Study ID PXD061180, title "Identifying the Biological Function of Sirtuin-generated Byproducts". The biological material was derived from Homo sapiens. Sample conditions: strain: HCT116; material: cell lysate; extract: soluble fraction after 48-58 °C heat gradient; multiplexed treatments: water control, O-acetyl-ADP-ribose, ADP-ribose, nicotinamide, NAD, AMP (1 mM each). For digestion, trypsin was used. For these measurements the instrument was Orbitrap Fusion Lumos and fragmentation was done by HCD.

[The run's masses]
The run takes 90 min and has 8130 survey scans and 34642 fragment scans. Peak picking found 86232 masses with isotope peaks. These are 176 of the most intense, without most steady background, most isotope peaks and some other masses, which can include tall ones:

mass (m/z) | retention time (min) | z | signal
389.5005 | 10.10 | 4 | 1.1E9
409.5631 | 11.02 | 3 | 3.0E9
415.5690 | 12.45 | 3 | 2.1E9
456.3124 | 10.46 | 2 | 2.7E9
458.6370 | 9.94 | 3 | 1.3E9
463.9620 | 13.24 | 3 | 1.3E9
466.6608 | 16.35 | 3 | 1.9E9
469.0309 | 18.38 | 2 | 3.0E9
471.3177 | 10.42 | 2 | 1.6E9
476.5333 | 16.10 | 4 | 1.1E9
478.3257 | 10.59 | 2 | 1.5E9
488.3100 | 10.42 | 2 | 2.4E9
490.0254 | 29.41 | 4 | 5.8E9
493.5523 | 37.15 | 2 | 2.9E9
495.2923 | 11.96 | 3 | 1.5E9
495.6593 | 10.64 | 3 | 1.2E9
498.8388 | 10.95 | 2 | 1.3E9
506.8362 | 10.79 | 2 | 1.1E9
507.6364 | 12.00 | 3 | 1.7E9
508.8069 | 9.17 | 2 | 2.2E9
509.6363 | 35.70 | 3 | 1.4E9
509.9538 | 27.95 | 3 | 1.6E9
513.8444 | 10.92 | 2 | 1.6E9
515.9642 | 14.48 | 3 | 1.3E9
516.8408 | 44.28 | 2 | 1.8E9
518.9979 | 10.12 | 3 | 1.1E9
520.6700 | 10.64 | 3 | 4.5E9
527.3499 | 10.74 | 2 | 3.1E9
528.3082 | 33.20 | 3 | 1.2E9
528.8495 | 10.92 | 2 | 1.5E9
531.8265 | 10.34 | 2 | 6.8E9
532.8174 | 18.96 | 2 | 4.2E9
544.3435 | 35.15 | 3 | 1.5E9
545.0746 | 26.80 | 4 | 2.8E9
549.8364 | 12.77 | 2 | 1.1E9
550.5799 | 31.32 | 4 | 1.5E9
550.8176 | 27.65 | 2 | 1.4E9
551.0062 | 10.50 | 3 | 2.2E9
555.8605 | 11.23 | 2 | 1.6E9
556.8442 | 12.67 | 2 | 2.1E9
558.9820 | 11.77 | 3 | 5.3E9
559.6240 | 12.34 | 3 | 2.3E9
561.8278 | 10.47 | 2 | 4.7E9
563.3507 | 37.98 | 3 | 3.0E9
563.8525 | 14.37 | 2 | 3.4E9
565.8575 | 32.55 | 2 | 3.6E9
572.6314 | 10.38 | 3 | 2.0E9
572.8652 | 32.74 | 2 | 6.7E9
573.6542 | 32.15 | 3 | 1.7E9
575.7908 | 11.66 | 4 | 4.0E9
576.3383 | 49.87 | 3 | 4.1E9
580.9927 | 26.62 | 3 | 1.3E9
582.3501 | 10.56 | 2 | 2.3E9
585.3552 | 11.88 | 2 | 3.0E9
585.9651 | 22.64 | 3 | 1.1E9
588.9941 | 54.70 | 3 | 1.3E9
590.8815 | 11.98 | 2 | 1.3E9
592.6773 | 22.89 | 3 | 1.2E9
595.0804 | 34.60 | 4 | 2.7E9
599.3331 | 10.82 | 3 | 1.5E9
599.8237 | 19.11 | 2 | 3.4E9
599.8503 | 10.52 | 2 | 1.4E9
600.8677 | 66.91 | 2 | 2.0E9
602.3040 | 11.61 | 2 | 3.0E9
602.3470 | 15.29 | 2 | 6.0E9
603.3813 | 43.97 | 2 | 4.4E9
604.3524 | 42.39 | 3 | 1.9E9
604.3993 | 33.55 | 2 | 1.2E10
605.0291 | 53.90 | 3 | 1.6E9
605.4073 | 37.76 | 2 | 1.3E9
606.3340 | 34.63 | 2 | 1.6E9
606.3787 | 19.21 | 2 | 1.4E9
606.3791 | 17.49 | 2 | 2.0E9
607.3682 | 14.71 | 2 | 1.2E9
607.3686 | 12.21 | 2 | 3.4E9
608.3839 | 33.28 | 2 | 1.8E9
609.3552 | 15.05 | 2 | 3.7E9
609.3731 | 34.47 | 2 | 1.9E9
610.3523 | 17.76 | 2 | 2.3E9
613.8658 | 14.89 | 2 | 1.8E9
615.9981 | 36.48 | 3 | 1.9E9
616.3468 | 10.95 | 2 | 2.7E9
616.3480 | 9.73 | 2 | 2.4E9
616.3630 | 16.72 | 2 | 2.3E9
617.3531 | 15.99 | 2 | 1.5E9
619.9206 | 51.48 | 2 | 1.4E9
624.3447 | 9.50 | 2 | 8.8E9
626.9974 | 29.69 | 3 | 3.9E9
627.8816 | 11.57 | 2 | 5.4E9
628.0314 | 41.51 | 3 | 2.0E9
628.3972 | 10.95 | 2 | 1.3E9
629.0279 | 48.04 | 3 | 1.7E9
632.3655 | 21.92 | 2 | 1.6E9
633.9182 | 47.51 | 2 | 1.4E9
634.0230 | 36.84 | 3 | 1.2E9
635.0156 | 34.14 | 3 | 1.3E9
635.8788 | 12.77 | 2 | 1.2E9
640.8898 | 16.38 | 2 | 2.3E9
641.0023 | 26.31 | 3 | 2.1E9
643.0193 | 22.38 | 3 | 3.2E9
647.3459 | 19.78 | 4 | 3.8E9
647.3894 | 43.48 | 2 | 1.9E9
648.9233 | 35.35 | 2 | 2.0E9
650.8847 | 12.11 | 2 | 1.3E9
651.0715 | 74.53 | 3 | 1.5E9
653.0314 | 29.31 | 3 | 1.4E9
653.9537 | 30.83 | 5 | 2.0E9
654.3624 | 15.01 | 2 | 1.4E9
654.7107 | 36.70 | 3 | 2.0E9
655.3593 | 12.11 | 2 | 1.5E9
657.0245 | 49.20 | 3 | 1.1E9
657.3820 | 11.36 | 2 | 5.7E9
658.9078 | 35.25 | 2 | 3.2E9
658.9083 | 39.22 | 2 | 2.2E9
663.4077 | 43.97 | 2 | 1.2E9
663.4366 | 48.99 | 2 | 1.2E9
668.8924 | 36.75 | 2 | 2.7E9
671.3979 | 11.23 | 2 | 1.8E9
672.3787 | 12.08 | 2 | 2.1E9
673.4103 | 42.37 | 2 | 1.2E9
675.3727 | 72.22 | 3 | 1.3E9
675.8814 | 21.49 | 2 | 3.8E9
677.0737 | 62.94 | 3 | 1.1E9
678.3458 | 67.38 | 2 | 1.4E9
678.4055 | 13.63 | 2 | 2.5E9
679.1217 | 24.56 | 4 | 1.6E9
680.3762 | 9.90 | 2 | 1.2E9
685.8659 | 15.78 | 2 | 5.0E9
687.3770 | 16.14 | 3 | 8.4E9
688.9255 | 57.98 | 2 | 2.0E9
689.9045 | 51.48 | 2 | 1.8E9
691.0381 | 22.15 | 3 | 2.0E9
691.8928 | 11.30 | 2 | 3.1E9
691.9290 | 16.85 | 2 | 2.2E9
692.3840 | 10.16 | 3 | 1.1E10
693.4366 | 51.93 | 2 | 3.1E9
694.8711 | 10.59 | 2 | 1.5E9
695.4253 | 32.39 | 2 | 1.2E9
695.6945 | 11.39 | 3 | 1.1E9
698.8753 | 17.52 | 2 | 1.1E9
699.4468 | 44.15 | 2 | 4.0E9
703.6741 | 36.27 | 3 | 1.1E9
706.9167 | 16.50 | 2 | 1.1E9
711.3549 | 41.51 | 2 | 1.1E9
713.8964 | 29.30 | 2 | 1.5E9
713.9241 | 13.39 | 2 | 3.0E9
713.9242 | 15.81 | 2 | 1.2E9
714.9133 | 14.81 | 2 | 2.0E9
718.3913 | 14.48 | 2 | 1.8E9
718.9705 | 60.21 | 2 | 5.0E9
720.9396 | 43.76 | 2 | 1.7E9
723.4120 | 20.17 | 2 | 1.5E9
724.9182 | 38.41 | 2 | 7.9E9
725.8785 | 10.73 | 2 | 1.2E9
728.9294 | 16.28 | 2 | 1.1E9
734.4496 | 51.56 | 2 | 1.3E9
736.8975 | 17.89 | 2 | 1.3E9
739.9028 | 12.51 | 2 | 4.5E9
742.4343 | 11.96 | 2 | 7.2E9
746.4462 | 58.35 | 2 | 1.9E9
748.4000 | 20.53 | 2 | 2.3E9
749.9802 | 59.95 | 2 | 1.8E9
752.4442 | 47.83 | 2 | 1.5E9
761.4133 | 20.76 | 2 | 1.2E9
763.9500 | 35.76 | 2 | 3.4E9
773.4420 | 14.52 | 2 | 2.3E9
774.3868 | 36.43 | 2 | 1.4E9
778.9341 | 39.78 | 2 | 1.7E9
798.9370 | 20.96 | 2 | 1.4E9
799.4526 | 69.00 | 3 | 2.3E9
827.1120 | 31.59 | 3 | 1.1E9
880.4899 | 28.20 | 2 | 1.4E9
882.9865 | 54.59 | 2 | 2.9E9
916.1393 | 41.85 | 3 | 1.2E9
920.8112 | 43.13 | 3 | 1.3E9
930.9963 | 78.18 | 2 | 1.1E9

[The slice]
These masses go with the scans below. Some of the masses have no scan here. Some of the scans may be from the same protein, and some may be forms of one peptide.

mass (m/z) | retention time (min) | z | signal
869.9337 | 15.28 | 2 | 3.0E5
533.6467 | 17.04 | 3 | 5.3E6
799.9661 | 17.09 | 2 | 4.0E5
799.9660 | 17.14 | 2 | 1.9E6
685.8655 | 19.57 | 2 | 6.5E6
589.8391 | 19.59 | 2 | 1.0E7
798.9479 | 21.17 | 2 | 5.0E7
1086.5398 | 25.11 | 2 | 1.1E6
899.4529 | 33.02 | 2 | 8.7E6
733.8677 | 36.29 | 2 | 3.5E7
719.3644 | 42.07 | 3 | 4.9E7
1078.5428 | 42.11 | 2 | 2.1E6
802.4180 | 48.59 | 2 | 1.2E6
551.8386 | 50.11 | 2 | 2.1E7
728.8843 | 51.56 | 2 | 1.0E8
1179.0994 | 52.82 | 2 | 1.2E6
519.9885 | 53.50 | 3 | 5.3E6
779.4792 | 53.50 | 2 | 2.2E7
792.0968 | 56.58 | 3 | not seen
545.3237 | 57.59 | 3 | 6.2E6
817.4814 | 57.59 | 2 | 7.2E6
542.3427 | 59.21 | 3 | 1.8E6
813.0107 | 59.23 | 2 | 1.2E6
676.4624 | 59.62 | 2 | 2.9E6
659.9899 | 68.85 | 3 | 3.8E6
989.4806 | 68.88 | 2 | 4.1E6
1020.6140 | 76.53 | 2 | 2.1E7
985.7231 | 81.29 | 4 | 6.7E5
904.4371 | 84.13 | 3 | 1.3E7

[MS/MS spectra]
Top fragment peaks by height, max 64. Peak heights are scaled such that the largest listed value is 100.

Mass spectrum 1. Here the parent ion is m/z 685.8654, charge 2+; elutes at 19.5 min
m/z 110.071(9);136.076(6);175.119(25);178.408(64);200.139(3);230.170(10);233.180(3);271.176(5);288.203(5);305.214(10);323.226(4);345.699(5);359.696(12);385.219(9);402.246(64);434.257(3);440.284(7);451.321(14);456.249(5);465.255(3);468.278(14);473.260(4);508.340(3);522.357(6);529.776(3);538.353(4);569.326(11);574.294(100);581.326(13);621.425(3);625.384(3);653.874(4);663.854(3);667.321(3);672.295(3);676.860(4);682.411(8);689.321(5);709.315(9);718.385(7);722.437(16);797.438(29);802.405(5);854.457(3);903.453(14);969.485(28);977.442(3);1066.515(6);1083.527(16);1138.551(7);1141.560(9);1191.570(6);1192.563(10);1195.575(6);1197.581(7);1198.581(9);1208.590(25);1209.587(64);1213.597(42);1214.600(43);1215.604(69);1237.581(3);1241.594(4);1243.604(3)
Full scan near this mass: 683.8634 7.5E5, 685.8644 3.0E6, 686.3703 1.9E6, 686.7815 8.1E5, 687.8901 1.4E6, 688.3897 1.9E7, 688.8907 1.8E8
Top candidate: (tmtpro)-YTLDGDNIR
Confidence: very high
Not ruled out: none close
Assigned peaks: 136.076 is immonium Y, 175.119 is y(1)+, 271.176 is y(2)-NH3+, 288.203 is y(2)+, 305.214 is intact tag, 385.219 is y(3)-NH3+, 402.246 is y(3)+, 440.284 is a(1)+, 468.278 is b(1)+, 569.326 is b(2)+, 574.294 is y(5)+, 672.295 is y(6)-NH3+, 676.860 is precursor-H2O++, 682.411 is b(3)+, 689.321 is y(6)+, 797.438 is b(4)+, 802.405 is y(7)+, 854.457 is b(5)+, 903.453 is y(8)+, 969.485 is b(6)+, 1083.527 is b(7)+

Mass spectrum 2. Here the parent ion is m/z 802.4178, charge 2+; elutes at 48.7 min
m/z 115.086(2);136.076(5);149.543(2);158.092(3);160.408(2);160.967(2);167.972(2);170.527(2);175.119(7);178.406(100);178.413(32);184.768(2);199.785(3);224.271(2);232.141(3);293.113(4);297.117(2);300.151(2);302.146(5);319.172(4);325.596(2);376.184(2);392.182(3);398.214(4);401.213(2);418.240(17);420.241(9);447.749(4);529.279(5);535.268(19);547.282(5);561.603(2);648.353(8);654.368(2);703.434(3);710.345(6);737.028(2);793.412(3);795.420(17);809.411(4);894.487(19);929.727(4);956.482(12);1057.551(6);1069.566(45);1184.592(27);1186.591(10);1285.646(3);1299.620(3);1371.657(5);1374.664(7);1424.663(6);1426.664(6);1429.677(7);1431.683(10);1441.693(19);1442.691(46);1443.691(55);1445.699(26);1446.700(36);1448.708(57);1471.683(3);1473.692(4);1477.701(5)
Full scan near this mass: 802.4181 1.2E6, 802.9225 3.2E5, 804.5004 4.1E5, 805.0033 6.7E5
Top candidate: (tmtpro)-DDIFVYEVSGR
Confidence: very high
Not ruled out: none close
Assigned peaks: 136.076 is immonium Y, 158.092 is y(1)-NH3+, 175.119 is y(1)+, 232.141 is y(2)+, 302.146 is y(3)-NH3+, 319.172 is y(3)+, 376.184 is int. DIF, 392.182 is int. VYE, 401.213 is y(4)-NH3+, 418.240 is y(4)+, 420.241 is b(1)+, 535.268 is b(2)+, 547.282 is y(5)+, 648.353 is b(3)+, 710.345 is y(6)+, 793.412 is precursor-H2O++, 795.420 is b(4)+, 809.411 is y(7)+, 894.487 is b(5)+, 956.482 is y(8)+, 1057.551 is b(6)+, 1069.566 is y(9)+, 1184.592 is y(10)+, 1186.591 is b(7)+

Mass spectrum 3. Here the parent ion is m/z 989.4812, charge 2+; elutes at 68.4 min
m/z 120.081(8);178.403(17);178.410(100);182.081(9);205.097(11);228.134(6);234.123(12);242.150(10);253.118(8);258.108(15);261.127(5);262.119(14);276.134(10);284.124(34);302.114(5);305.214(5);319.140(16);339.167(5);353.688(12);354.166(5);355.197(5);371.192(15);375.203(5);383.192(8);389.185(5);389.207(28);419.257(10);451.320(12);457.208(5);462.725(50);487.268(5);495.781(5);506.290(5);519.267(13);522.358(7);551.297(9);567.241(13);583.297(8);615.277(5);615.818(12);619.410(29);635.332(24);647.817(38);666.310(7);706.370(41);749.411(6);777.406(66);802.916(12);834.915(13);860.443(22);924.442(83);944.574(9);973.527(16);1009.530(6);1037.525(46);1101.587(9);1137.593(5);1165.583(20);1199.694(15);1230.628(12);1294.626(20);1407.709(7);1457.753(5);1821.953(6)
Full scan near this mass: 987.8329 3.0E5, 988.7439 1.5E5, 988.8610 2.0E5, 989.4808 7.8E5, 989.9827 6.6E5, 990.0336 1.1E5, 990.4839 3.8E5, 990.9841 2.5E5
Top candidate: (tmtpro)-NSEAAM(ox)LQELNFGAY
Confidence: very high
Not ruled out: none close
Assigned peaks: 120.081 is immonium F, 182.081 is y(1)+, 253.118 is y(2)+, 276.134 is int. FGA, 305.214 is intact tag, 319.140 is int. NFG, 371.192 is int. LQE, 375.203 is int. LNF, 389.185 is int. M(ox)LQ, 419.257 is b(1)+, 457.208 is y(4)+, 506.290 is b(2)+, 635.332 is b(3)+, 706.370 is b(4)+, 749.411 is a(5)+, 777.406 is b(5)+, 860.443 is b(6)-CH4SO+, 924.442 is b(6)+, 973.527 is b(7)-CH4SO+, 1009.530 is a(7)+, 1037.525 is b(7)+, 1101.587 is b(8)-CH4SO+, 1137.593 is a(8)+, 1165.583 is b(8)+, 1230.628 is b(9)-CH4SO+, 1294.626 is b(9)+, 1407.709 is b(10)+, 1457.753 is b(11)-CH4SO+

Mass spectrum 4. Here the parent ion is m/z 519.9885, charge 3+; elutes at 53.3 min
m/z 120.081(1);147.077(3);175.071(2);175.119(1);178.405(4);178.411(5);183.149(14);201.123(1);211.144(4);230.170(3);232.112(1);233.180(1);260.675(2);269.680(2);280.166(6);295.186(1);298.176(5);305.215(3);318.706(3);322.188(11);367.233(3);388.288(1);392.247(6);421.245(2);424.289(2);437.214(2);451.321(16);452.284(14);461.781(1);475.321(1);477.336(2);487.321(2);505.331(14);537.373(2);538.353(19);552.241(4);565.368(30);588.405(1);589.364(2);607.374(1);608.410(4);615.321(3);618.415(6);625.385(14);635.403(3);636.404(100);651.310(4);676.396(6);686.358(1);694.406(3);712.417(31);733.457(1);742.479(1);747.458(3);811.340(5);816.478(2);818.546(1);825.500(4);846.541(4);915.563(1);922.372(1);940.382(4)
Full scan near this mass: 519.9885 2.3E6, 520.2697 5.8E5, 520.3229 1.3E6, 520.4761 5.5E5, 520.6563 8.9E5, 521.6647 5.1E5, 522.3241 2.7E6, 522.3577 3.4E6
Top candidate: (tmtpro)-FLAPISSSK(tmtpro)
Confidence: very high
Not ruled out: none close
Assigned peaks: 120.081 is immonium F, 147.077 is int. SS-CO, 175.071 is int. SS, 183.149 is int. PI-CO, 201.123 is int. IS, 211.144 is int. PI, 260.675 is y(2)-H2O++, 269.680 is y(2)++, 280.166 is int. PIS-H2O, 298.176 is int. PIS, 305.215 is intact tag, 424.289 is a(1)+, 451.321 is y(1)+, 452.284 is b(1)+, 461.781 is y(6)++, 537.373 is a(2)+, 538.353 is y(2)+, 565.368 is b(2)+, 607.374 is y(3)-H2O+, 608.410 is a(3)+, 625.385 is y(3)+, 636.404 is b(3)+, 694.406 is y(4)-H2O+, 712.417 is y(4)+, 733.457 is b(4)+, 818.546 is a(5)+, 825.500 is y(5)+, 846.541 is b(5)+, 915.563 is b(6)-H2O+

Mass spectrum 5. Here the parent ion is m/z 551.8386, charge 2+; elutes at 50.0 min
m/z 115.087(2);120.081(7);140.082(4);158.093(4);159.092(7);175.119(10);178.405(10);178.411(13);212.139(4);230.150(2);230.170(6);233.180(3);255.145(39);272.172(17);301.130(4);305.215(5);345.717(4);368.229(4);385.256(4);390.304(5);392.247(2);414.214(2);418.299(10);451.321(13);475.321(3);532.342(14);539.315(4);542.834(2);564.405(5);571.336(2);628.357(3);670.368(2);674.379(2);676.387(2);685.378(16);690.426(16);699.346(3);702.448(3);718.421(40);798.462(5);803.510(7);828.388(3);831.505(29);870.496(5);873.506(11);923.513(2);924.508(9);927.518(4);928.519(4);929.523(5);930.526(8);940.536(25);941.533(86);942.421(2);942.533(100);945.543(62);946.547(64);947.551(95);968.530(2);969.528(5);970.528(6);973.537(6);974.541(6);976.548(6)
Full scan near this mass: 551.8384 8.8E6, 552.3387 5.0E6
Top candidate: (tmtpro)-LGGWLPR
Confidence: very high
Not ruled out: none close
Assigned peaks: 158.093 is y(1)-NH3+, 159.092 is immonium W, 175.119 is y(1)+, 255.145 is y(2)-NH3+, 272.172 is y(2)+, 301.130 is int. GGW, 305.215 is intact tag, 368.229 is y(3)-NH3+, 385.256 is y(3)+, 390.304 is a(1)+, 414.214 is int. GGWL, 418.299 is b(1)+, 475.321 is b(2)+, 532.342 is b(3)+, 542.834 is precursor-H2O++, 571.336 is y(4)+, 628.357 is y(5)+, 685.378 is y(6)+, 690.426 is a(4)+, 718.421 is b(4)+, 803.510 is a(5)+, 831.505 is b(5)+

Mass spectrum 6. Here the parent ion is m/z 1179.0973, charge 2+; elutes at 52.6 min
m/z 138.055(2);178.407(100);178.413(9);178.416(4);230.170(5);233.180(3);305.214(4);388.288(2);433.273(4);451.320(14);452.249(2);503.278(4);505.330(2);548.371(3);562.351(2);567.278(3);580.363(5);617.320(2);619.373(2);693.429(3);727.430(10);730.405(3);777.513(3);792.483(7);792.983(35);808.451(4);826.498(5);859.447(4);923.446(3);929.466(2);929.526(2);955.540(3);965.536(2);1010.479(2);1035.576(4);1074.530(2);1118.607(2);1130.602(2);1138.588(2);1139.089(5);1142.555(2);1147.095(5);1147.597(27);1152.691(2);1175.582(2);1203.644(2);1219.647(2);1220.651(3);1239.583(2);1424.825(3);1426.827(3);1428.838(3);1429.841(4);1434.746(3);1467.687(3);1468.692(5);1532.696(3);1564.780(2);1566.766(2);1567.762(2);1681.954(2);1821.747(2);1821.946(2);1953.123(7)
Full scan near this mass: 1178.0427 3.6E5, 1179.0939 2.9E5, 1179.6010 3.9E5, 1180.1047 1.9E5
Top candidate: (tmtpro)-M(ox)DNLESQTYEVFEK(tmtpro)
Confidence: very high
Not ruled out: none close
Assigned peaks: 305.214 is intact tag, 451.320 is y(1)+, 452.249 is b(1)+, 503.278 is b(2)-CH4SO+, 562.351 is y(2)-H2O+, 567.278 is b(2)+, 580.363 is y(2)+, 617.320 is b(3)-CH4SO+, 727.430 is y(3)+, 730.405 is b(4)-CH4SO+, 826.498 is y(4)+, 859.447 is b(5)-CH4SO+, 923.446 is b(5)+, 955.540 is y(5)+, 1010.479 is b(6)+, 1118.607 is y(6)+, 1147.095 is precursor-CH4SO++, 1175.582 is b(8)-CH4SO+, 1219.647 is y(7)+, 1220.651 is y(7)+ 13C, 1239.583 is b(8)+, 1434.746 is y(9)+, 1467.687 is b(10)-CH4SO+, 1468.692 is b(10)-CH4SO+ 13C, 1566.766 is b(11)-CH4SO+, 1567.762 is b(11)-CH4SO+ 13C

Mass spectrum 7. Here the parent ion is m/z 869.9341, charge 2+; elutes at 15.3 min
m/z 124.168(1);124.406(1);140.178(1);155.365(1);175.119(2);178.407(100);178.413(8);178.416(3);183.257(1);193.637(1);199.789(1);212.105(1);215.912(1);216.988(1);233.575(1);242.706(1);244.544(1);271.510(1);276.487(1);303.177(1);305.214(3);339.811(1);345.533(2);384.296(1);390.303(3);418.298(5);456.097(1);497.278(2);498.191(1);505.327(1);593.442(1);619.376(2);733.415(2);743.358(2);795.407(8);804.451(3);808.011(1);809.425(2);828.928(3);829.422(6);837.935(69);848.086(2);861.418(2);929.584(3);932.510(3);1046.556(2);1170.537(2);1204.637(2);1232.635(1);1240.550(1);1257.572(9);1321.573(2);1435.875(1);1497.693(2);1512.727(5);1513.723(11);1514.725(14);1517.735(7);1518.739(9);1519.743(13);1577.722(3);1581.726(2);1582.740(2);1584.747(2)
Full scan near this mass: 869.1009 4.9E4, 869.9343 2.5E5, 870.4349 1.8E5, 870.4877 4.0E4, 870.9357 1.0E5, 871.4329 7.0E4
Top candidate: (tmtpro)-LSNNAQNWGM(ox)QR
Confidence: high
Not ruled out: none close
Assigned peaks: 175.119 is y(1)+, 303.177 is y(2)+, 305.214 is intact tag, 390.303 is a(1)+, 418.298 is b(1)+, 505.327 is b(2)+, 619.376 is b(3)+, 733.415 is b(4)+, 743.358 is y(6)-CH4SO+, 804.451 is b(5)+, 837.935 is precursor-CH4SO++, 861.418 is precursor-NH3++, 932.510 is b(6)+, 1046.556 is b(7)+, 1170.537 is y(10)-CH4SO+, 1204.637 is a(8)+, 1232.635 is b(8)+, 1257.572 is y(11)-CH4SO+, 1321.573 is y(11)+

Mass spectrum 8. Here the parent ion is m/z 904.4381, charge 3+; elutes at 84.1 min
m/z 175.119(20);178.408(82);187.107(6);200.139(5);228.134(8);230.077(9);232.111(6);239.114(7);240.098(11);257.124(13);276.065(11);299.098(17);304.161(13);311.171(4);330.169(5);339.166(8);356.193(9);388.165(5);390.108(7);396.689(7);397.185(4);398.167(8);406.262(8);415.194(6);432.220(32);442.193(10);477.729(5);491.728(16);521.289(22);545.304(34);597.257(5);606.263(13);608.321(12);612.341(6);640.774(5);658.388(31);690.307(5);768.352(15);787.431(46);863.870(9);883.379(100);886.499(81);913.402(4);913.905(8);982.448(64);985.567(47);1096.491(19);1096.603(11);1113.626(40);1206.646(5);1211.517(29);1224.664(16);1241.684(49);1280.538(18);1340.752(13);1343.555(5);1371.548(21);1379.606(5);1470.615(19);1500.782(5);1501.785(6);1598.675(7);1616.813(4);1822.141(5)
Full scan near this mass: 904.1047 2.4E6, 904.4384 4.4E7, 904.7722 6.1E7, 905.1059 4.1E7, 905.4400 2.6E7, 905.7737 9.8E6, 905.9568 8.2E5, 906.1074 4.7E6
Top candidate: (tmtpro)-TDSC(cam)DVNDC(cam)VQQVVELLQER
Confidence: very high
Not ruled out: none close
Assigned peaks: 175.119 is y(1)+, 200.139 is int. VQ-CO, 228.134 is int. VQ, 230.077 is int. ND, 257.124 is int. QQ, 276.065 is int. C(cam)D, 304.161 is y(2)+, 356.193 is int. VQQ, 388.165 is int. C(cam)VQ, 390.108 is int. NDC(cam), 406.262 is b(1)+, 415.194 is y(3)-NH3+, 432.220 is y(3)+, 521.289 is b(2)+, 545.304 is y(4)+, 608.321 is b(3)+, 612.341 is y(10)-H2O++, 658.388 is y(5)+, 768.352 is b(4)+, 787.431 is y(6)+, 883.379 is b(5)+, 886.499 is y(7)+, 982.448 is b(6)+, 985.567 is y(8)+, 1096.491 is b(7)+, 1096.603 is y(9)-NH3+, 1113.626 is y(9)+, 1211.517 is b(8)+, 1224.664 is y(10)-NH3+, 1241.684 is y(10)+, 1340.752 is y(11)+, 1343.555 is a(9)+, 1371.548 is b(9)+, 1470.615 is b(10)+, 1500.782 is y(12)+, 1501.785 is y(12)+ 13C, 1598.675 is b(11)+

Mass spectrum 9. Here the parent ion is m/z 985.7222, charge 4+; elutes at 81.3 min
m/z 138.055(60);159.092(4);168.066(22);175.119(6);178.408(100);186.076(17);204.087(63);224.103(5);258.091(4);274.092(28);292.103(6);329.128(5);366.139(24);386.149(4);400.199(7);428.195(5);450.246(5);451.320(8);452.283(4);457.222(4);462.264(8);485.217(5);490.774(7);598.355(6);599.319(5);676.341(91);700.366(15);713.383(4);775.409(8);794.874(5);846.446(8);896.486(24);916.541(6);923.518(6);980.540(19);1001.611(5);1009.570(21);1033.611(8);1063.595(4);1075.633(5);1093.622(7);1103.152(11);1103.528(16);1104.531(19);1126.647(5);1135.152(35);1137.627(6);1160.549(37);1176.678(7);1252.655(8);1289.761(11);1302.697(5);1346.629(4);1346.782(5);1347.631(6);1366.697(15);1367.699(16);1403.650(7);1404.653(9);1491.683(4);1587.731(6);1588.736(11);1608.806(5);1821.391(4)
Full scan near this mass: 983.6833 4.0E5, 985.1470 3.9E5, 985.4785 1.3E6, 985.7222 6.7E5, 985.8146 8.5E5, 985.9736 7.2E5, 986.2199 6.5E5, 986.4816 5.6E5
Top candidate: (tmtpro)-LNN(HexNAc3Hex6NeuAc1)ITIIGPLDM(ox)K(tmtpro) picked at isotope +1
Confidence: high
Not ruled out: none close
Assigned peaks: 138.055 is HexNAc fragment, 168.066 is HexNAc-2H2O, 186.076 is HexNAc-H2O, 204.087 is HexNAc, 274.092 is NeuAc-H2O, 292.103 is NeuAc, 366.139 is HexHexNAc, 451.320 is y(1)+, 462.264 is y(5)++, 490.774 is y(6)++, 598.355 is y(2)+, 713.383 is y(3)+, 916.541 is y(6)-CH4SO+, 923.518 is y(5)+, 980.540 is y(6)+, 1033.611 is Y0++, 1093.622 is y(7)+, 1135.152 is Y1++

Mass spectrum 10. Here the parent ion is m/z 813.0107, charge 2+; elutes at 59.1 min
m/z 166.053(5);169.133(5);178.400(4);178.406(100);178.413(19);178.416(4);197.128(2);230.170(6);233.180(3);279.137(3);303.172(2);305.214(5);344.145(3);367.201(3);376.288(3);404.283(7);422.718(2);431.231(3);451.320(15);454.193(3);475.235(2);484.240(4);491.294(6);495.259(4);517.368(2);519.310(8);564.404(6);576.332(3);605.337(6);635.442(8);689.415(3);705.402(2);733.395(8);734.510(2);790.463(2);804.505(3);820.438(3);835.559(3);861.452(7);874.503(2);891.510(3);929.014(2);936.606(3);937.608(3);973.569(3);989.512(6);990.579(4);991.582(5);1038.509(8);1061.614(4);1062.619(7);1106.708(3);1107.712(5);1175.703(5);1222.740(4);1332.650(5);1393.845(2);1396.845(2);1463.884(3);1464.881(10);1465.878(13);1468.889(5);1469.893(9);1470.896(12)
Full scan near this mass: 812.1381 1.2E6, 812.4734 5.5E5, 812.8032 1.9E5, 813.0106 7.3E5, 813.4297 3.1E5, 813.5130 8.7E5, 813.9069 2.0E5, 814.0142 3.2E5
Top candidate: (tmtpro)-VN(deam)GLTTVALK(tmtpro)
Confidence: very high
Not ruled out: none close
Assigned peaks: 305.214 is intact tag, 376.288 is a(1)+, 404.283 is b(1)+, 451.320 is y(1)+, 519.310 is b(2)+, 564.404 is y(2)+, 576.332 is b(3)+, 635.442 is y(3)+, 689.415 is b(4)+, 734.510 is y(4)+, 790.463 is b(5)+, 804.505 is precursor-NH3++, 835.559 is y(5)+, 891.510 is b(6)+, 936.606 is y(6)+, 937.608 is y(6)+ 13C, 990.579 is b(7)+, 991.582 is b(7)+ 13C, 1061.614 is b(8)+, 1106.708 is y(8)+

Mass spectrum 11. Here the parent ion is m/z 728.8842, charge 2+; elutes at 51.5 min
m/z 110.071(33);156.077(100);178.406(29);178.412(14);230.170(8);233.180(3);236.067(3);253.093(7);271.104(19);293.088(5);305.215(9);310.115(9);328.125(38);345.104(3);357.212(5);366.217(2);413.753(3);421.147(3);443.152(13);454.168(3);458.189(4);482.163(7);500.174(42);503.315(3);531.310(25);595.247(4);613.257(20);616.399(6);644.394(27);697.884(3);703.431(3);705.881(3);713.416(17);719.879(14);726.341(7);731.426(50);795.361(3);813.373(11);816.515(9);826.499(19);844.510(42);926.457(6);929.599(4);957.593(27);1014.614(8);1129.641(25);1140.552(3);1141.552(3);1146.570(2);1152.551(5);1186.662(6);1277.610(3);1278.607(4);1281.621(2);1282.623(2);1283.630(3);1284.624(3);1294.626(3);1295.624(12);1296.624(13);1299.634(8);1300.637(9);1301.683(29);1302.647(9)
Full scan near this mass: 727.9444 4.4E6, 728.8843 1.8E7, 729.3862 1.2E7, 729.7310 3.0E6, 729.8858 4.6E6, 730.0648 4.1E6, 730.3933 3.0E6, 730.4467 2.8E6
Top candidate: (tmtpro)-PELSLLGDGDH
Confidence: very high
Not ruled out: none close
Assigned peaks: 110.071 is immonium H, 156.077 is y(1)+, 253.093 is y(2)-H2O+, 271.104 is y(2)+, 305.215 is intact tag, 310.115 is y(3)-H2O+, 328.125 is y(3)+, 345.104 is int. GDGD, 443.152 is y(4)+, 482.163 is y(5)-H2O+, 500.174 is y(5)+, 503.315 is a(2)+, 531.310 is b(2)+, 595.247 is y(6)-H2O+, 613.257 is y(6)+, 616.399 is a(3)+, 644.394 is b(3)+, 703.431 is a(4)+, 713.416 is b(4)-H2O+, 719.879 is precursor-H2O++, 726.341 is y(7)+, 731.426 is b(4)+, 795.361 is y(8)-H2O+, 813.373 is y(8)+, 816.515 is a(5)+, 826.499 is b(5)-H2O+, 844.510 is b(5)+, 926.457 is y(9)+, 929.599 is a(6)+, 957.593 is b(6)+, 1014.614 is b(7)+, 1129.641 is b(8)+, 1186.662 is b(9)+, 1301.683 is b(10)+

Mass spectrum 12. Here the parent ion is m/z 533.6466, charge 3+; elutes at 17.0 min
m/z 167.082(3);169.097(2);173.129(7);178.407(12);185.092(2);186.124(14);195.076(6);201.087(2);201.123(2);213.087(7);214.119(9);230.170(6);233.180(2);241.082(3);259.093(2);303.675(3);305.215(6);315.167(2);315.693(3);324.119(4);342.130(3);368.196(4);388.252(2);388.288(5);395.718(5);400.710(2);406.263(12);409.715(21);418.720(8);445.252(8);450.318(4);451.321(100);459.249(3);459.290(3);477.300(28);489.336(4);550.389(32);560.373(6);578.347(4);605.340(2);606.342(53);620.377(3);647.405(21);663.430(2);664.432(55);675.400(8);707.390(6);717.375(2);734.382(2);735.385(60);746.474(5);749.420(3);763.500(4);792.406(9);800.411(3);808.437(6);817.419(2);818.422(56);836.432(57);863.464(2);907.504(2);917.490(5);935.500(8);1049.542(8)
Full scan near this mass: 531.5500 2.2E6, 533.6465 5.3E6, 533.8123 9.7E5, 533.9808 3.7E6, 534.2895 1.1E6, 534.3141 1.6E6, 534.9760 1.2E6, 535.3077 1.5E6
Top candidate: (tmtpro)-TAEETVNVK(tmtpro)
Confidence: very high
Not ruled out: none close
Assigned peaks: 173.129 is int. TV-CO, 186.124 is int. VN-CO, 201.087 is int. AE, 201.123 is int. TV, 214.119 is int. VN, 241.082 is int. EE-H2O, 259.093 is int. EE, 305.215 is intact tag, 315.167 is int. TVN, 406.263 is b(1)+, 451.321 is y(1)+, 459.290 is b(2)-H2O+, 477.300 is b(2)+, 550.389 is y(2)+, 578.347 is a(3)+, 606.342 is b(3)+, 647.405 is y(3)-NH3+, 664.432 is y(3)+, 707.390 is a(4)+, 717.375 is b(4)-H2O+, 735.385 is b(4)+, 746.474 is y(4)-NH3+, 763.500 is y(4)+, 808.437 is a(5)+, 818.422 is b(5)-H2O+, 836.432 is b(5)+, 907.504 is a(6)+, 917.490 is b(6)-H2O+, 935.500 is b(6)+, 1049.542 is b(7)+

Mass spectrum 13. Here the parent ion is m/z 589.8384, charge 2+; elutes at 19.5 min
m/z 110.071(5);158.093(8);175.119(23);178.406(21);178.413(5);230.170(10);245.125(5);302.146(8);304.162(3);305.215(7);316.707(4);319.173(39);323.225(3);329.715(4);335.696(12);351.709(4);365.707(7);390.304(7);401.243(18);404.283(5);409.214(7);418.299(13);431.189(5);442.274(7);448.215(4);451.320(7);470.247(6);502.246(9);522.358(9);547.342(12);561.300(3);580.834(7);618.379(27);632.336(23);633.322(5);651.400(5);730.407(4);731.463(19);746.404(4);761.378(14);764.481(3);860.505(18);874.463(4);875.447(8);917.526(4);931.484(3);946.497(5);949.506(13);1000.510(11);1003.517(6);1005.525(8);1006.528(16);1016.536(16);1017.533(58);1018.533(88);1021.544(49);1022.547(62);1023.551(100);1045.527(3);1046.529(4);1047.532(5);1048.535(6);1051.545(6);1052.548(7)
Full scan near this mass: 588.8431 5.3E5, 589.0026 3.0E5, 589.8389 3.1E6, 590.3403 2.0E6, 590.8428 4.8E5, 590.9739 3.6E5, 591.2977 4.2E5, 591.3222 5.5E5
Top candidate: (tmtpro)-IEAIEGSR
Confidence: very high
Not ruled out: none close
Assigned peaks: 158.093 is y(1)-NH3+, 175.119 is y(1)+, 245.125 is y(2)-NH3+, 302.146 is y(3)-NH3+, 305.215 is intact tag, 319.173 is y(3)+, 390.304 is a(1)+, 418.299 is b(1)+, 431.189 is y(4)-NH3+, 448.215 is y(4)+, 547.342 is b(2)+, 561.300 is y(5)+, 580.834 is precursor-H2O++, 618.379 is b(3)+, 632.336 is y(6)+, 731.463 is b(4)+, 761.378 is y(7)+, 860.505 is b(5)+, 917.526 is b(6)+

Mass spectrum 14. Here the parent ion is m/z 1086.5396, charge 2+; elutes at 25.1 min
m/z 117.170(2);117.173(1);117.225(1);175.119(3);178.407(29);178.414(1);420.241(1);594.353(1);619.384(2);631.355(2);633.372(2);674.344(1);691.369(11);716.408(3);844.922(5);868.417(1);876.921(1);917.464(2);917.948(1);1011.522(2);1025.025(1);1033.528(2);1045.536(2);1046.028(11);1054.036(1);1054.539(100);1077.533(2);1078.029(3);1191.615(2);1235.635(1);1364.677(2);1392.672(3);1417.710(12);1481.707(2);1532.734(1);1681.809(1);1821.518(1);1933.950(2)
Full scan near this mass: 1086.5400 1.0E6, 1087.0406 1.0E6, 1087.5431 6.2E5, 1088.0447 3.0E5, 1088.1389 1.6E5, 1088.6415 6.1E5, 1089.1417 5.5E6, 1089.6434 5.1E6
Top candidate: (tmtpro)-DRDPEAQFEM(ox)PYVVR
Confidence: high
Not ruled out: none close
Assigned peaks: 175.119 is y(1)+, 420.241 is b(1)+, 633.372 is y(5)+, 674.344 is b(3)-NH3+, 691.369 is b(3)+, 716.408 is y(6)-CH4SO+, 844.922 is y(14)-CH4SO++, 876.921 is y(14)++, 917.464 is b(5)+, 1054.539 is precursor-CH4SO++, 1077.533 is precursor-H2O++, 1078.029 is precursor-NH3++, 1191.615 is y(10)-CH4SO+, 1364.677 is a(9)+, 1392.672 is b(9)+, 1417.710 is y(12)-CH4SO+, 1481.707 is y(12)+, 1532.734 is y(13)-CH4SO+, 1933.950 is b(14)-CH4SO+

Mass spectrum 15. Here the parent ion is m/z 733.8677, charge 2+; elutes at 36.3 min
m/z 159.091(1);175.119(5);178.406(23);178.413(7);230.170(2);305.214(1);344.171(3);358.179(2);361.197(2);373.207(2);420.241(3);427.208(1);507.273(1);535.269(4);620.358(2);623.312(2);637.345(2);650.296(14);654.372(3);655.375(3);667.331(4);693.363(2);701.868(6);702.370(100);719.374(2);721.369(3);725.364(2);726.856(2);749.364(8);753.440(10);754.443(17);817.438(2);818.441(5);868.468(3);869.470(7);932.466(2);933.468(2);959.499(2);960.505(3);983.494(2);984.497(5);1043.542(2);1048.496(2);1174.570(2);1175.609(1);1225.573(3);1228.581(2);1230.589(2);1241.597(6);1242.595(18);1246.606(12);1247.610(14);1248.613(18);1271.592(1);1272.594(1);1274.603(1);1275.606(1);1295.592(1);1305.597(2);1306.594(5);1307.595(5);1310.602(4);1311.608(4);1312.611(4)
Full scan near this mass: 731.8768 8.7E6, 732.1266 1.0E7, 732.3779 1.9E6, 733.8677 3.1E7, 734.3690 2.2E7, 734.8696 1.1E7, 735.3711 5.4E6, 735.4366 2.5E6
Top candidate: (tmtpro)-DDDVPLM(ox)WR
Confidence: high
Not ruled out: none close
Assigned peaks: 159.091 is immonium W, 175.119 is y(1)+, 305.214 is intact tag, 344.171 is y(2)-NH3+, 361.197 is y(2)+, 420.241 is b(1)+, 507.273 is a(2)+, 535.269 is b(2)+, 650.296 is b(3)+, 654.372 is y(5)-CH4SO+, 701.868 is precursor-CH4SO++, 721.369 is a(4)+, 749.364 is b(4)+, 753.440 is y(6)-CH4SO+, 817.438 is y(6)+, 868.468 is y(7)-CH4SO+, 932.466 is y(7)+, 959.499 is b(6)+, 983.494 is y(8)-CH4SO+, 1274.603 is b(8)-H2O+, 1275.606 is b(8)-H2O+ 13C

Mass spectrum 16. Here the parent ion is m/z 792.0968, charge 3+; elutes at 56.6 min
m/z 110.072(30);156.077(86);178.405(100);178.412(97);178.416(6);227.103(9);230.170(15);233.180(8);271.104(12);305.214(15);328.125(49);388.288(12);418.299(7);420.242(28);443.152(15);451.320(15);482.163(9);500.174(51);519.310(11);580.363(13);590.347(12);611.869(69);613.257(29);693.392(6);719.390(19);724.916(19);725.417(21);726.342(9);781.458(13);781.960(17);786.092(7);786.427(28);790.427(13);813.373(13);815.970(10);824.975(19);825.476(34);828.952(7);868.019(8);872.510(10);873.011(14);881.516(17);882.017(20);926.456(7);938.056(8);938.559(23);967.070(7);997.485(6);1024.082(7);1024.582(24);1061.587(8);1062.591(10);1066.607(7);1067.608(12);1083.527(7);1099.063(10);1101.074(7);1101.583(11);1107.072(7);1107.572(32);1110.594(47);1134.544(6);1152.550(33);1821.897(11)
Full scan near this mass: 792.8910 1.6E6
Relative to scan 11, the neutral mass is about 917.51 Da heavier. Recurring here: that scan's y(2)+, y(3)+, y(4)+, y(5)+, y(6)+, y(7)+, y(8)+ and y(9)+.
Top candidate: (tmtpro)-DVAEAK(tmtpro)PELSLLGDGDH
Confidence: very high
Not ruled out: none close
Assigned peaks: 110.072 is immonium H, 156.077 is y(1)+, 227.103 is int. PE, 271.104 is y(2)+, 305.214 is intact tag, 328.125 is y(3)+, 420.242 is b(1)+, 443.152 is y(4)+, 482.163 is y(5)-H2O+, 500.174 is y(5)+, 519.310 is b(2)+, 590.347 is b(3)+, 611.869 is b(6)++, 613.257 is y(6)+, 719.390 is b(4)+, 724.916 is b(8)++, 725.417 is b(8)++ 13C, 726.342 is y(7)+, 781.458 is b(9)++, 781.960 is b(9)++ 13C, 786.092 is precursor-H2O+++, 786.427 is precursor-NH3+++, 790.427 is b(5)+, 813.373 is y(8)+, 815.970 is b(10)-H2O++, 824.975 is b(10)++, 825.476 is b(10)++ 13C, 872.510 is b(11)-H2O++, 873.011 is b(11)-NH3++, 881.516 is b(11)++, 882.017 is b(11)++ 13C, 926.456 is y(9)+, 938.056 is b(12)++, 1024.082 is b(14)++, 1134.544 is y(11)-H2O+, 1152.550 is y(11)+

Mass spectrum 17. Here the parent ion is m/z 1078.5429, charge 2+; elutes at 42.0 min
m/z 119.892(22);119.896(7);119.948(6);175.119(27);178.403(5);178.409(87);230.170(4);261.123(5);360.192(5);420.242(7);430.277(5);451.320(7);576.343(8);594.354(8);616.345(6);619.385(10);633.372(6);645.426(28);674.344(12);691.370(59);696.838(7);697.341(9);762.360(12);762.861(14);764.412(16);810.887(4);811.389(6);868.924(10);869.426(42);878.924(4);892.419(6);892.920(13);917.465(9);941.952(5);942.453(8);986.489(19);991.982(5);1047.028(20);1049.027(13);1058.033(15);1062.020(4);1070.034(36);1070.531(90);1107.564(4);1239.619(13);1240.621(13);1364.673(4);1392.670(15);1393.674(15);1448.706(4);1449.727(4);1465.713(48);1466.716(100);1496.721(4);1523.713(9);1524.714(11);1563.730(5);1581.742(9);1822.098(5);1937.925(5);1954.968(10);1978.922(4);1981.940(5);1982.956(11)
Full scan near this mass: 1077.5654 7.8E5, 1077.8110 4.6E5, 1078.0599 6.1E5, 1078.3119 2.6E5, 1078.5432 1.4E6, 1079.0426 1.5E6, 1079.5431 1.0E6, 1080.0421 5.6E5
Against scan 14, the neutral mass is about 15.99 Da lighter. Shared peaks include scan 14's b(1)+, b(3)+, b(5)+, b(9)+, y(1)+ and y(5)+. Shifted by that mass, divided by the ion's charge: that scan's y(12)+ to 1465.713, y(14)++ to 868.924.
Top candidate: (tmtpro)-DRDPEAQFEMPYVVR
Confidence: very high
Not ruled out: none close
Assigned peaks: 175.119 is y(1)+, 360.192 is int. PYV, 420.242 is b(1)+, 576.343 is b(2)+, 616.345 is y(5)-NH3+, 633.372 is y(5)+, 674.344 is b(3)-NH3+, 691.370 is b(3)+, 696.838 is b(9)++, 697.341 is b(9)++ 13C, 762.360 is b(10)++, 762.861 is b(10)++ 13C, 764.412 is y(6)+, 810.887 is b(11)++, 811.389 is b(11)++ 13C, 868.924 is y(14)++, 892.419 is b(12)++, 892.920 is b(12)++ 13C, 917.465 is b(5)+, 941.952 is b(13)++, 942.453 is b(13)++ 13C, 1070.034 is precursor-NH3++, 1239.619 is y(10)+, 1240.621 is y(10)+ 13C, 1364.673 is a(9)+, 1392.670 is b(9)+, 1393.674 is b(9)+ 13C, 1465.713 is y(12)+, 1523.713 is b(10)+, 1524.714 is b(10)+ 13C

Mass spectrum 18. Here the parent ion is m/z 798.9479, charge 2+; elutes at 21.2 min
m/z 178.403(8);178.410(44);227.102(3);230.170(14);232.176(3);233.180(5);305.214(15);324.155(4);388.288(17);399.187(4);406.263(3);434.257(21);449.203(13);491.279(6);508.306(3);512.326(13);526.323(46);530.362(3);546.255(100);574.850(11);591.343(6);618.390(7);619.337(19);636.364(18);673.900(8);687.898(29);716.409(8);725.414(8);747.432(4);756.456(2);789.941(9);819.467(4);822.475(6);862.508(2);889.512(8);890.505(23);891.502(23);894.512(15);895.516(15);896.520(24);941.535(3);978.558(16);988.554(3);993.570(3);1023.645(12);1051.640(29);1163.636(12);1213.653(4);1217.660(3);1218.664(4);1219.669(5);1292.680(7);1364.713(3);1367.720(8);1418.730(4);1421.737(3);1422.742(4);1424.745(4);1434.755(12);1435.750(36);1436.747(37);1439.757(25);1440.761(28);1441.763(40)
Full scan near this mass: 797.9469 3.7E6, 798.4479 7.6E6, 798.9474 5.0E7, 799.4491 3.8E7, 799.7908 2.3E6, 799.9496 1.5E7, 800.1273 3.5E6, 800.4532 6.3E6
Top candidate: (tmtpro)-EGQK(tmtpro)PPEGF
Confidence: very high
Not ruled out: none close
Assigned peaks: 305.214 is intact tag, 324.155 is int. PPE, 406.263 is a(1)+, 434.257 is b(1)+, 449.203 is y(4)+, 491.279 is b(2)+, 526.323 is b(4)++, 546.255 is y(5)+, 574.850 is b(5)++, 591.343 is a(3)+, 618.390 is int. GQK(tmtpro), 619.337 is b(3)+, 687.898 is b(7)++, 716.409 is b(8)++, 756.456 is int. K(tmtpro)PPE, 789.941 is precursor-H2O++, 978.558 is y(6)+, 1023.645 is a(4)+, 1051.640 is b(4)+, 1163.636 is y(8)+

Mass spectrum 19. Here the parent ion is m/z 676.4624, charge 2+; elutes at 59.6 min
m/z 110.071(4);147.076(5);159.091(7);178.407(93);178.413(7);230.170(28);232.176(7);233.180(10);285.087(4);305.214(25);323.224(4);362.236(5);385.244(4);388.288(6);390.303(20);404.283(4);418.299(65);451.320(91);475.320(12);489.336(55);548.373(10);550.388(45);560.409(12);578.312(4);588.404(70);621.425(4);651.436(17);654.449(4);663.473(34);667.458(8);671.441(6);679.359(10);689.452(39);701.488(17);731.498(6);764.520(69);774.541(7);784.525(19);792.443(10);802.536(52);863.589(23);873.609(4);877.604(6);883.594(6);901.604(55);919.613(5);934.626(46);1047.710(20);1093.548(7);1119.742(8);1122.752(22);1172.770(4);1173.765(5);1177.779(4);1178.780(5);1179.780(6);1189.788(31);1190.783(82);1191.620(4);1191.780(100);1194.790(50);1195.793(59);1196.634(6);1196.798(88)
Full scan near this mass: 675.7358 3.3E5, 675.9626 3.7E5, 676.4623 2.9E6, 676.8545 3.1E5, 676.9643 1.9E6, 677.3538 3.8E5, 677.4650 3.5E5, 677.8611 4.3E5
Top candidate: (tmtpro)-LAVTLVK(tmtpro)
Confidence: very high
Not ruled out: none close
Assigned peaks: 305.214 is intact tag, 385.244 is int. AVTL, 390.303 is a(1)+, 418.299 is b(1)+, 451.320 is y(1)+, 489.336 is b(2)+, 550.388 is y(2)+, 560.409 is a(3)+, 588.404 is b(3)+, 663.473 is y(3)+, 667.458 is precursor-H2O++, 671.441 is b(4)-H2O+, 689.452 is b(4)+, 764.520 is y(4)+, 774.541 is a(5)+, 784.525 is b(5)-H2O+, 802.536 is b(5)+, 863.589 is y(5)+, 873.609 is a(6)+, 883.594 is b(6)-H2O+, 901.604 is b(6)+, 934.626 is y(6)+

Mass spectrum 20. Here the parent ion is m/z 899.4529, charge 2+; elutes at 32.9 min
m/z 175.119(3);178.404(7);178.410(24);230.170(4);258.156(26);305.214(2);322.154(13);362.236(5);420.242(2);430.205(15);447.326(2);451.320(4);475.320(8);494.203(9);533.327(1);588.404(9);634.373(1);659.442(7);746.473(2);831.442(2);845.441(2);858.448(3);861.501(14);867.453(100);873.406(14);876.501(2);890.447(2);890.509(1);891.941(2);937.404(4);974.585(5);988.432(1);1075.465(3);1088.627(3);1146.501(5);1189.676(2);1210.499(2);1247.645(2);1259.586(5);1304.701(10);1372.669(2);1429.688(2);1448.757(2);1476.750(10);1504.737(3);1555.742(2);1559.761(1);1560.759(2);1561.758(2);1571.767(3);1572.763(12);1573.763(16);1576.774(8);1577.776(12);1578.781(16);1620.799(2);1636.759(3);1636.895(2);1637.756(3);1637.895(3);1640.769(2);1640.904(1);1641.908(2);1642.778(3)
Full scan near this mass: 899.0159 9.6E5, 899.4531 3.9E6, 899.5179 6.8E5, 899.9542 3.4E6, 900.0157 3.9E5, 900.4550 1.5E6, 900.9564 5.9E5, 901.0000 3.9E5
Top candidate: (tmtpro)-GLLASDLNTDGDM(ox)R
Confidence: very high
Not ruled out: none close
Assigned peaks: 175.119 is y(1)+, 258.156 is y(2)-CH4SO+, 305.214 is intact tag, 322.154 is y(2)+, 362.236 is b(1)+, 430.205 is y(4)-CH4SO+, 447.326 is a(2)+, 475.320 is b(2)+, 494.203 is y(4)+, 588.404 is b(3)+, 659.442 is b(4)+, 746.473 is b(5)+, 861.501 is b(6)+, 867.453 is precursor-CH4SO++, 873.406 is y(8)-CH4SO+, 890.447 is precursor-H2O++, 937.404 is y(8)+, 974.585 is b(7)+, 988.432 is y(9)-CH4SO+, 1075.465 is y(10)-CH4SO+, 1088.627 is b(8)+, 1146.501 is y(11)-CH4SO+, 1189.676 is b(9)+, 1210.499 is y(11)+, 1259.586 is y(12)-CH4SO+, 1304.701 is b(10)+, 1372.669 is y(13)-CH4SO+, 1448.757 is a(12)+, 1476.750 is b(12)+

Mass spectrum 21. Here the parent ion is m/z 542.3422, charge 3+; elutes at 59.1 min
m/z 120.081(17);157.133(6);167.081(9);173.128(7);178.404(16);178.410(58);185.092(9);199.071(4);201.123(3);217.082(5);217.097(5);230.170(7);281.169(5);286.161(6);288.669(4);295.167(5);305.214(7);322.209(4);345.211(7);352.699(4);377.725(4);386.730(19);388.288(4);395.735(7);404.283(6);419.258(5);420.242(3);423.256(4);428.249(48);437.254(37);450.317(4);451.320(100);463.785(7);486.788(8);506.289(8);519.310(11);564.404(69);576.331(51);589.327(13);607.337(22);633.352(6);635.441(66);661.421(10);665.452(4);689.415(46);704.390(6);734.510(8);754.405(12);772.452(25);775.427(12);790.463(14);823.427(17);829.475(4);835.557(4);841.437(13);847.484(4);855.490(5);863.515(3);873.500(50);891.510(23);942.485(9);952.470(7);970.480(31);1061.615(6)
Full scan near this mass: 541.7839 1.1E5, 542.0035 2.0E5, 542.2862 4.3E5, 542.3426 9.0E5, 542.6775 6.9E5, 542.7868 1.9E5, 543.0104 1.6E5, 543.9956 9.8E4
Same neutral mass as scan 10, in a different charge state and at about the same time. The peaks in common include that scan's b(5)+, b(6)+, b(8)+, y(1)+, y(2)+, y(3)+, y(4)+ and y(5)+.
Top candidate: (tmtpro)-VN(deam)GLTTVALK(tmtpro)
Confidence: very high
Not ruled out: none close
Assigned peaks: 173.128 is int. TV-CO, 201.123 is int. TV, 305.214 is intact tag, 404.283 is b(1)+, 451.320 is y(1)+, 519.310 is b(2)+, 564.404 is y(2)+, 576.331 is b(3)+, 635.441 is y(3)+, 661.421 is a(4)+, 689.415 is b(4)+, 734.510 is y(4)+, 772.452 is b(5)-H2O+, 790.463 is b(5)+, 835.557 is y(5)+, 863.515 is a(6)+, 873.500 is b(6)-H2O+, 891.510 is b(6)+, 1061.615 is b(8)+

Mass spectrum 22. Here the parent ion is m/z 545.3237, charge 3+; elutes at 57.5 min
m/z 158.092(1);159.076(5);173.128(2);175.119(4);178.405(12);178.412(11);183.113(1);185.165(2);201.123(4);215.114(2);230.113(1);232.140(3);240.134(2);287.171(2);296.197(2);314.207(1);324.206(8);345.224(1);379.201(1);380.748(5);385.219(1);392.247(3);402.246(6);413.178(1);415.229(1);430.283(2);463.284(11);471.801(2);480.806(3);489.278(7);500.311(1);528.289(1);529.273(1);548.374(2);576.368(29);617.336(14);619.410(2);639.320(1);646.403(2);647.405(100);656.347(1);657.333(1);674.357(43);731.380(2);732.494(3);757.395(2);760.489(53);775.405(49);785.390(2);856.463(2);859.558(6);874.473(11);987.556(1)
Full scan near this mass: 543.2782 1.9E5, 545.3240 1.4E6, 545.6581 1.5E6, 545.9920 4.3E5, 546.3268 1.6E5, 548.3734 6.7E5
Top candidate: (tmtpro)-SALALVTGAGSGIGR
Confidence: very high
Not ruled out: none close
Assigned peaks: 158.092 is y(1)-NH3+, 159.076 is int. TG, 173.128 is int. VT-CO, 175.119 is y(1)+, 183.113 is int. VT-H2O, 201.123 is int. VT, 215.114 is y(2)-NH3+, 230.113 is int. TGA, 232.140 is y(2)+, 296.197 is int. LVT-H2O, 314.207 is int. LVT, 345.224 is y(3)+, 379.201 is y(9)-H2O++, 385.219 is y(4)-NH3+, 392.247 is b(1)+, 402.246 is y(4)+, 463.284 is b(2)+, 489.278 is y(5)+, 528.289 is y(6)-H2O+, 529.273 is y(6)-NH3+, 548.374 is a(3)+, 576.368 is b(3)+, 617.336 is y(7)+, 619.410 is a(4)+, 647.405 is b(4)+, 656.347 is y(8)-H2O+, 657.333 is y(8)-NH3+, 674.357 is y(8)+, 732.494 is a(5)+, 757.395 is y(9)-H2O+, 760.489 is b(5)+, 775.405 is y(9)+, 856.463 is y(10)-H2O+, 859.558 is b(6)+, 874.473 is y(10)+, 987.556 is y(11)+

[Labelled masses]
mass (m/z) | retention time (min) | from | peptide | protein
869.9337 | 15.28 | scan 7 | (tmtpro)-LSNNAQNWGM(ox)QR | PAPSS1
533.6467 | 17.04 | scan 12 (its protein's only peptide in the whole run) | (tmtpro)-TAEETVNVK(tmtpro) | WDR47 (rests on one peptide)
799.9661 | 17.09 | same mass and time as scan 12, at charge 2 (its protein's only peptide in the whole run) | (tmtpro)-TAEETVNVK(tmtpro) | WDR47 (rests on one peptide)
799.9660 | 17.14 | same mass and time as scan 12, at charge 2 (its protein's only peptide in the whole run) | (tmtpro)-TAEETVNVK(tmtpro) | WDR47 (rests on one peptide)
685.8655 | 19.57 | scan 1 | (tmtpro)-YTLDGDNIR | PAPSS1
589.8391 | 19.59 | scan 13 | (tmtpro)-IEAIEGSR | USP11
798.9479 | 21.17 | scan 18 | (tmtpro)-EGQK(tmtpro)PPEGF | PAPSS1
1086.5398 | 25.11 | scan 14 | (tmtpro)-DRDPEAQFEM(ox)PYVVR | PRMT5
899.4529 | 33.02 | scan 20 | (tmtpro)-GLLASDLNTDGDM(ox)R | GATAD2A
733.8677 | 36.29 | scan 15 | (tmtpro)-DDDVPLM(ox)WR | PAPSS1
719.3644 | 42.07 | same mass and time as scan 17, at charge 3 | (tmtpro)-DRDPEAQFEMPYVVR | PRMT5
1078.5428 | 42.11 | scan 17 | (tmtpro)-DRDPEAQFEMPYVVR | PRMT5
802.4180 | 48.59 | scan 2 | (tmtpro)-DDIFVYEVSGR | USP11
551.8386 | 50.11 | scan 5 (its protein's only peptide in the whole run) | (tmtpro)-LGGWLPR | C6orf47 (rests on one peptide)
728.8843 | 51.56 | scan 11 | (tmtpro)-PELSLLGDGDH | IAH1
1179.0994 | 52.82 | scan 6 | (tmtpro)-M(ox)DNLESQTYEVFEK(tmtpro) | PRMT5
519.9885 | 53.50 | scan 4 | (tmtpro)-FLAPISSSK(tmtpro) | PRMT5
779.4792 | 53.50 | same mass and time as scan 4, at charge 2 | (tmtpro)-FLAPISSSK(tmtpro) | PRMT5
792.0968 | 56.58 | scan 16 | (tmtpro)-DVAEAK(tmtpro)PELSLLGDGDH | IAH1
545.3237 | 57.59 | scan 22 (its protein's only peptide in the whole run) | (tmtpro)-SALALVTGAGSGIGR | HSD17B8 (rests on one peptide)
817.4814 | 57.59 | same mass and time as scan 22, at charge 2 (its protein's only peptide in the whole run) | (tmtpro)-SALALVTGAGSGIGR | HSD17B8 (rests on one peptide)
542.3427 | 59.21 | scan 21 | (tmtpro)-VN(deam)GLTTVALK(tmtpro) | GATAD2A
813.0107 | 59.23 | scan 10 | (tmtpro)-VN(deam)GLTTVALK(tmtpro) | GATAD2A
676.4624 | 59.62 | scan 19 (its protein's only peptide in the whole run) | (tmtpro)-LAVTLVK(tmtpro) | CTNS (rests on one peptide)
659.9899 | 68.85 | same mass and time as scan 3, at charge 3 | (tmtpro)-NSEAAM(ox)LQELNFGAY | PRMT5
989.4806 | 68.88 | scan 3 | (tmtpro)-NSEAAM(ox)LQELNFGAY | PRMT5
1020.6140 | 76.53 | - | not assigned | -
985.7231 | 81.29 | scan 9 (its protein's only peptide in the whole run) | (tmtpro)-LNN(HexNAc3Hex6NeuAc1)ITIIGPLDM(ox)K(tmtpro) picked at isotope +1 | TMEM106B (rests on one peptide)
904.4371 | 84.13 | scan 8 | (tmtpro)-TDSC(cam)DVNDC(cam)VQQVVELLQER | PAPSS1

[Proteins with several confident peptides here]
- Scans 1, 7, 8, 15 and 18: 5 peptides of Bifunctional 3'-phosphoadenosine 5'-phosphosulfate synthase 1 (PAPSS1, O43252). These scans cover residues 13-24, 84-92, 204-223, 460-468 and 597-605 of its 624 residues.
- Scans 2 and 13: 2 peptides of Ubiquitin carboxyl-terminal hydrolase 11 (USP11, P51784). These scans cover residues 567-585 of its 963 residues.
- Scans 3, 4, 6, 14 and 17: 4 peptides of Protein arginine N-methyltransferase 5 (PRMT5, O14744). These scans cover residues 102-116, 316-329, 471-479 and 491-505 of its 637 residues.
- Scans 10, 20 and 21: 2 peptides of Transcriptional repressor p66-alpha (GATAD2A, Q86YP4). These scans cover residues 34-47 and 117-126 of its 633 residues.
- Scans 11 and 16: 2 peptides of Isoamyl acetate-hydrolyzing esterase 1 homolog (IAH1, Q2TAA2). These scans cover residues 232-248 of its 248 residues.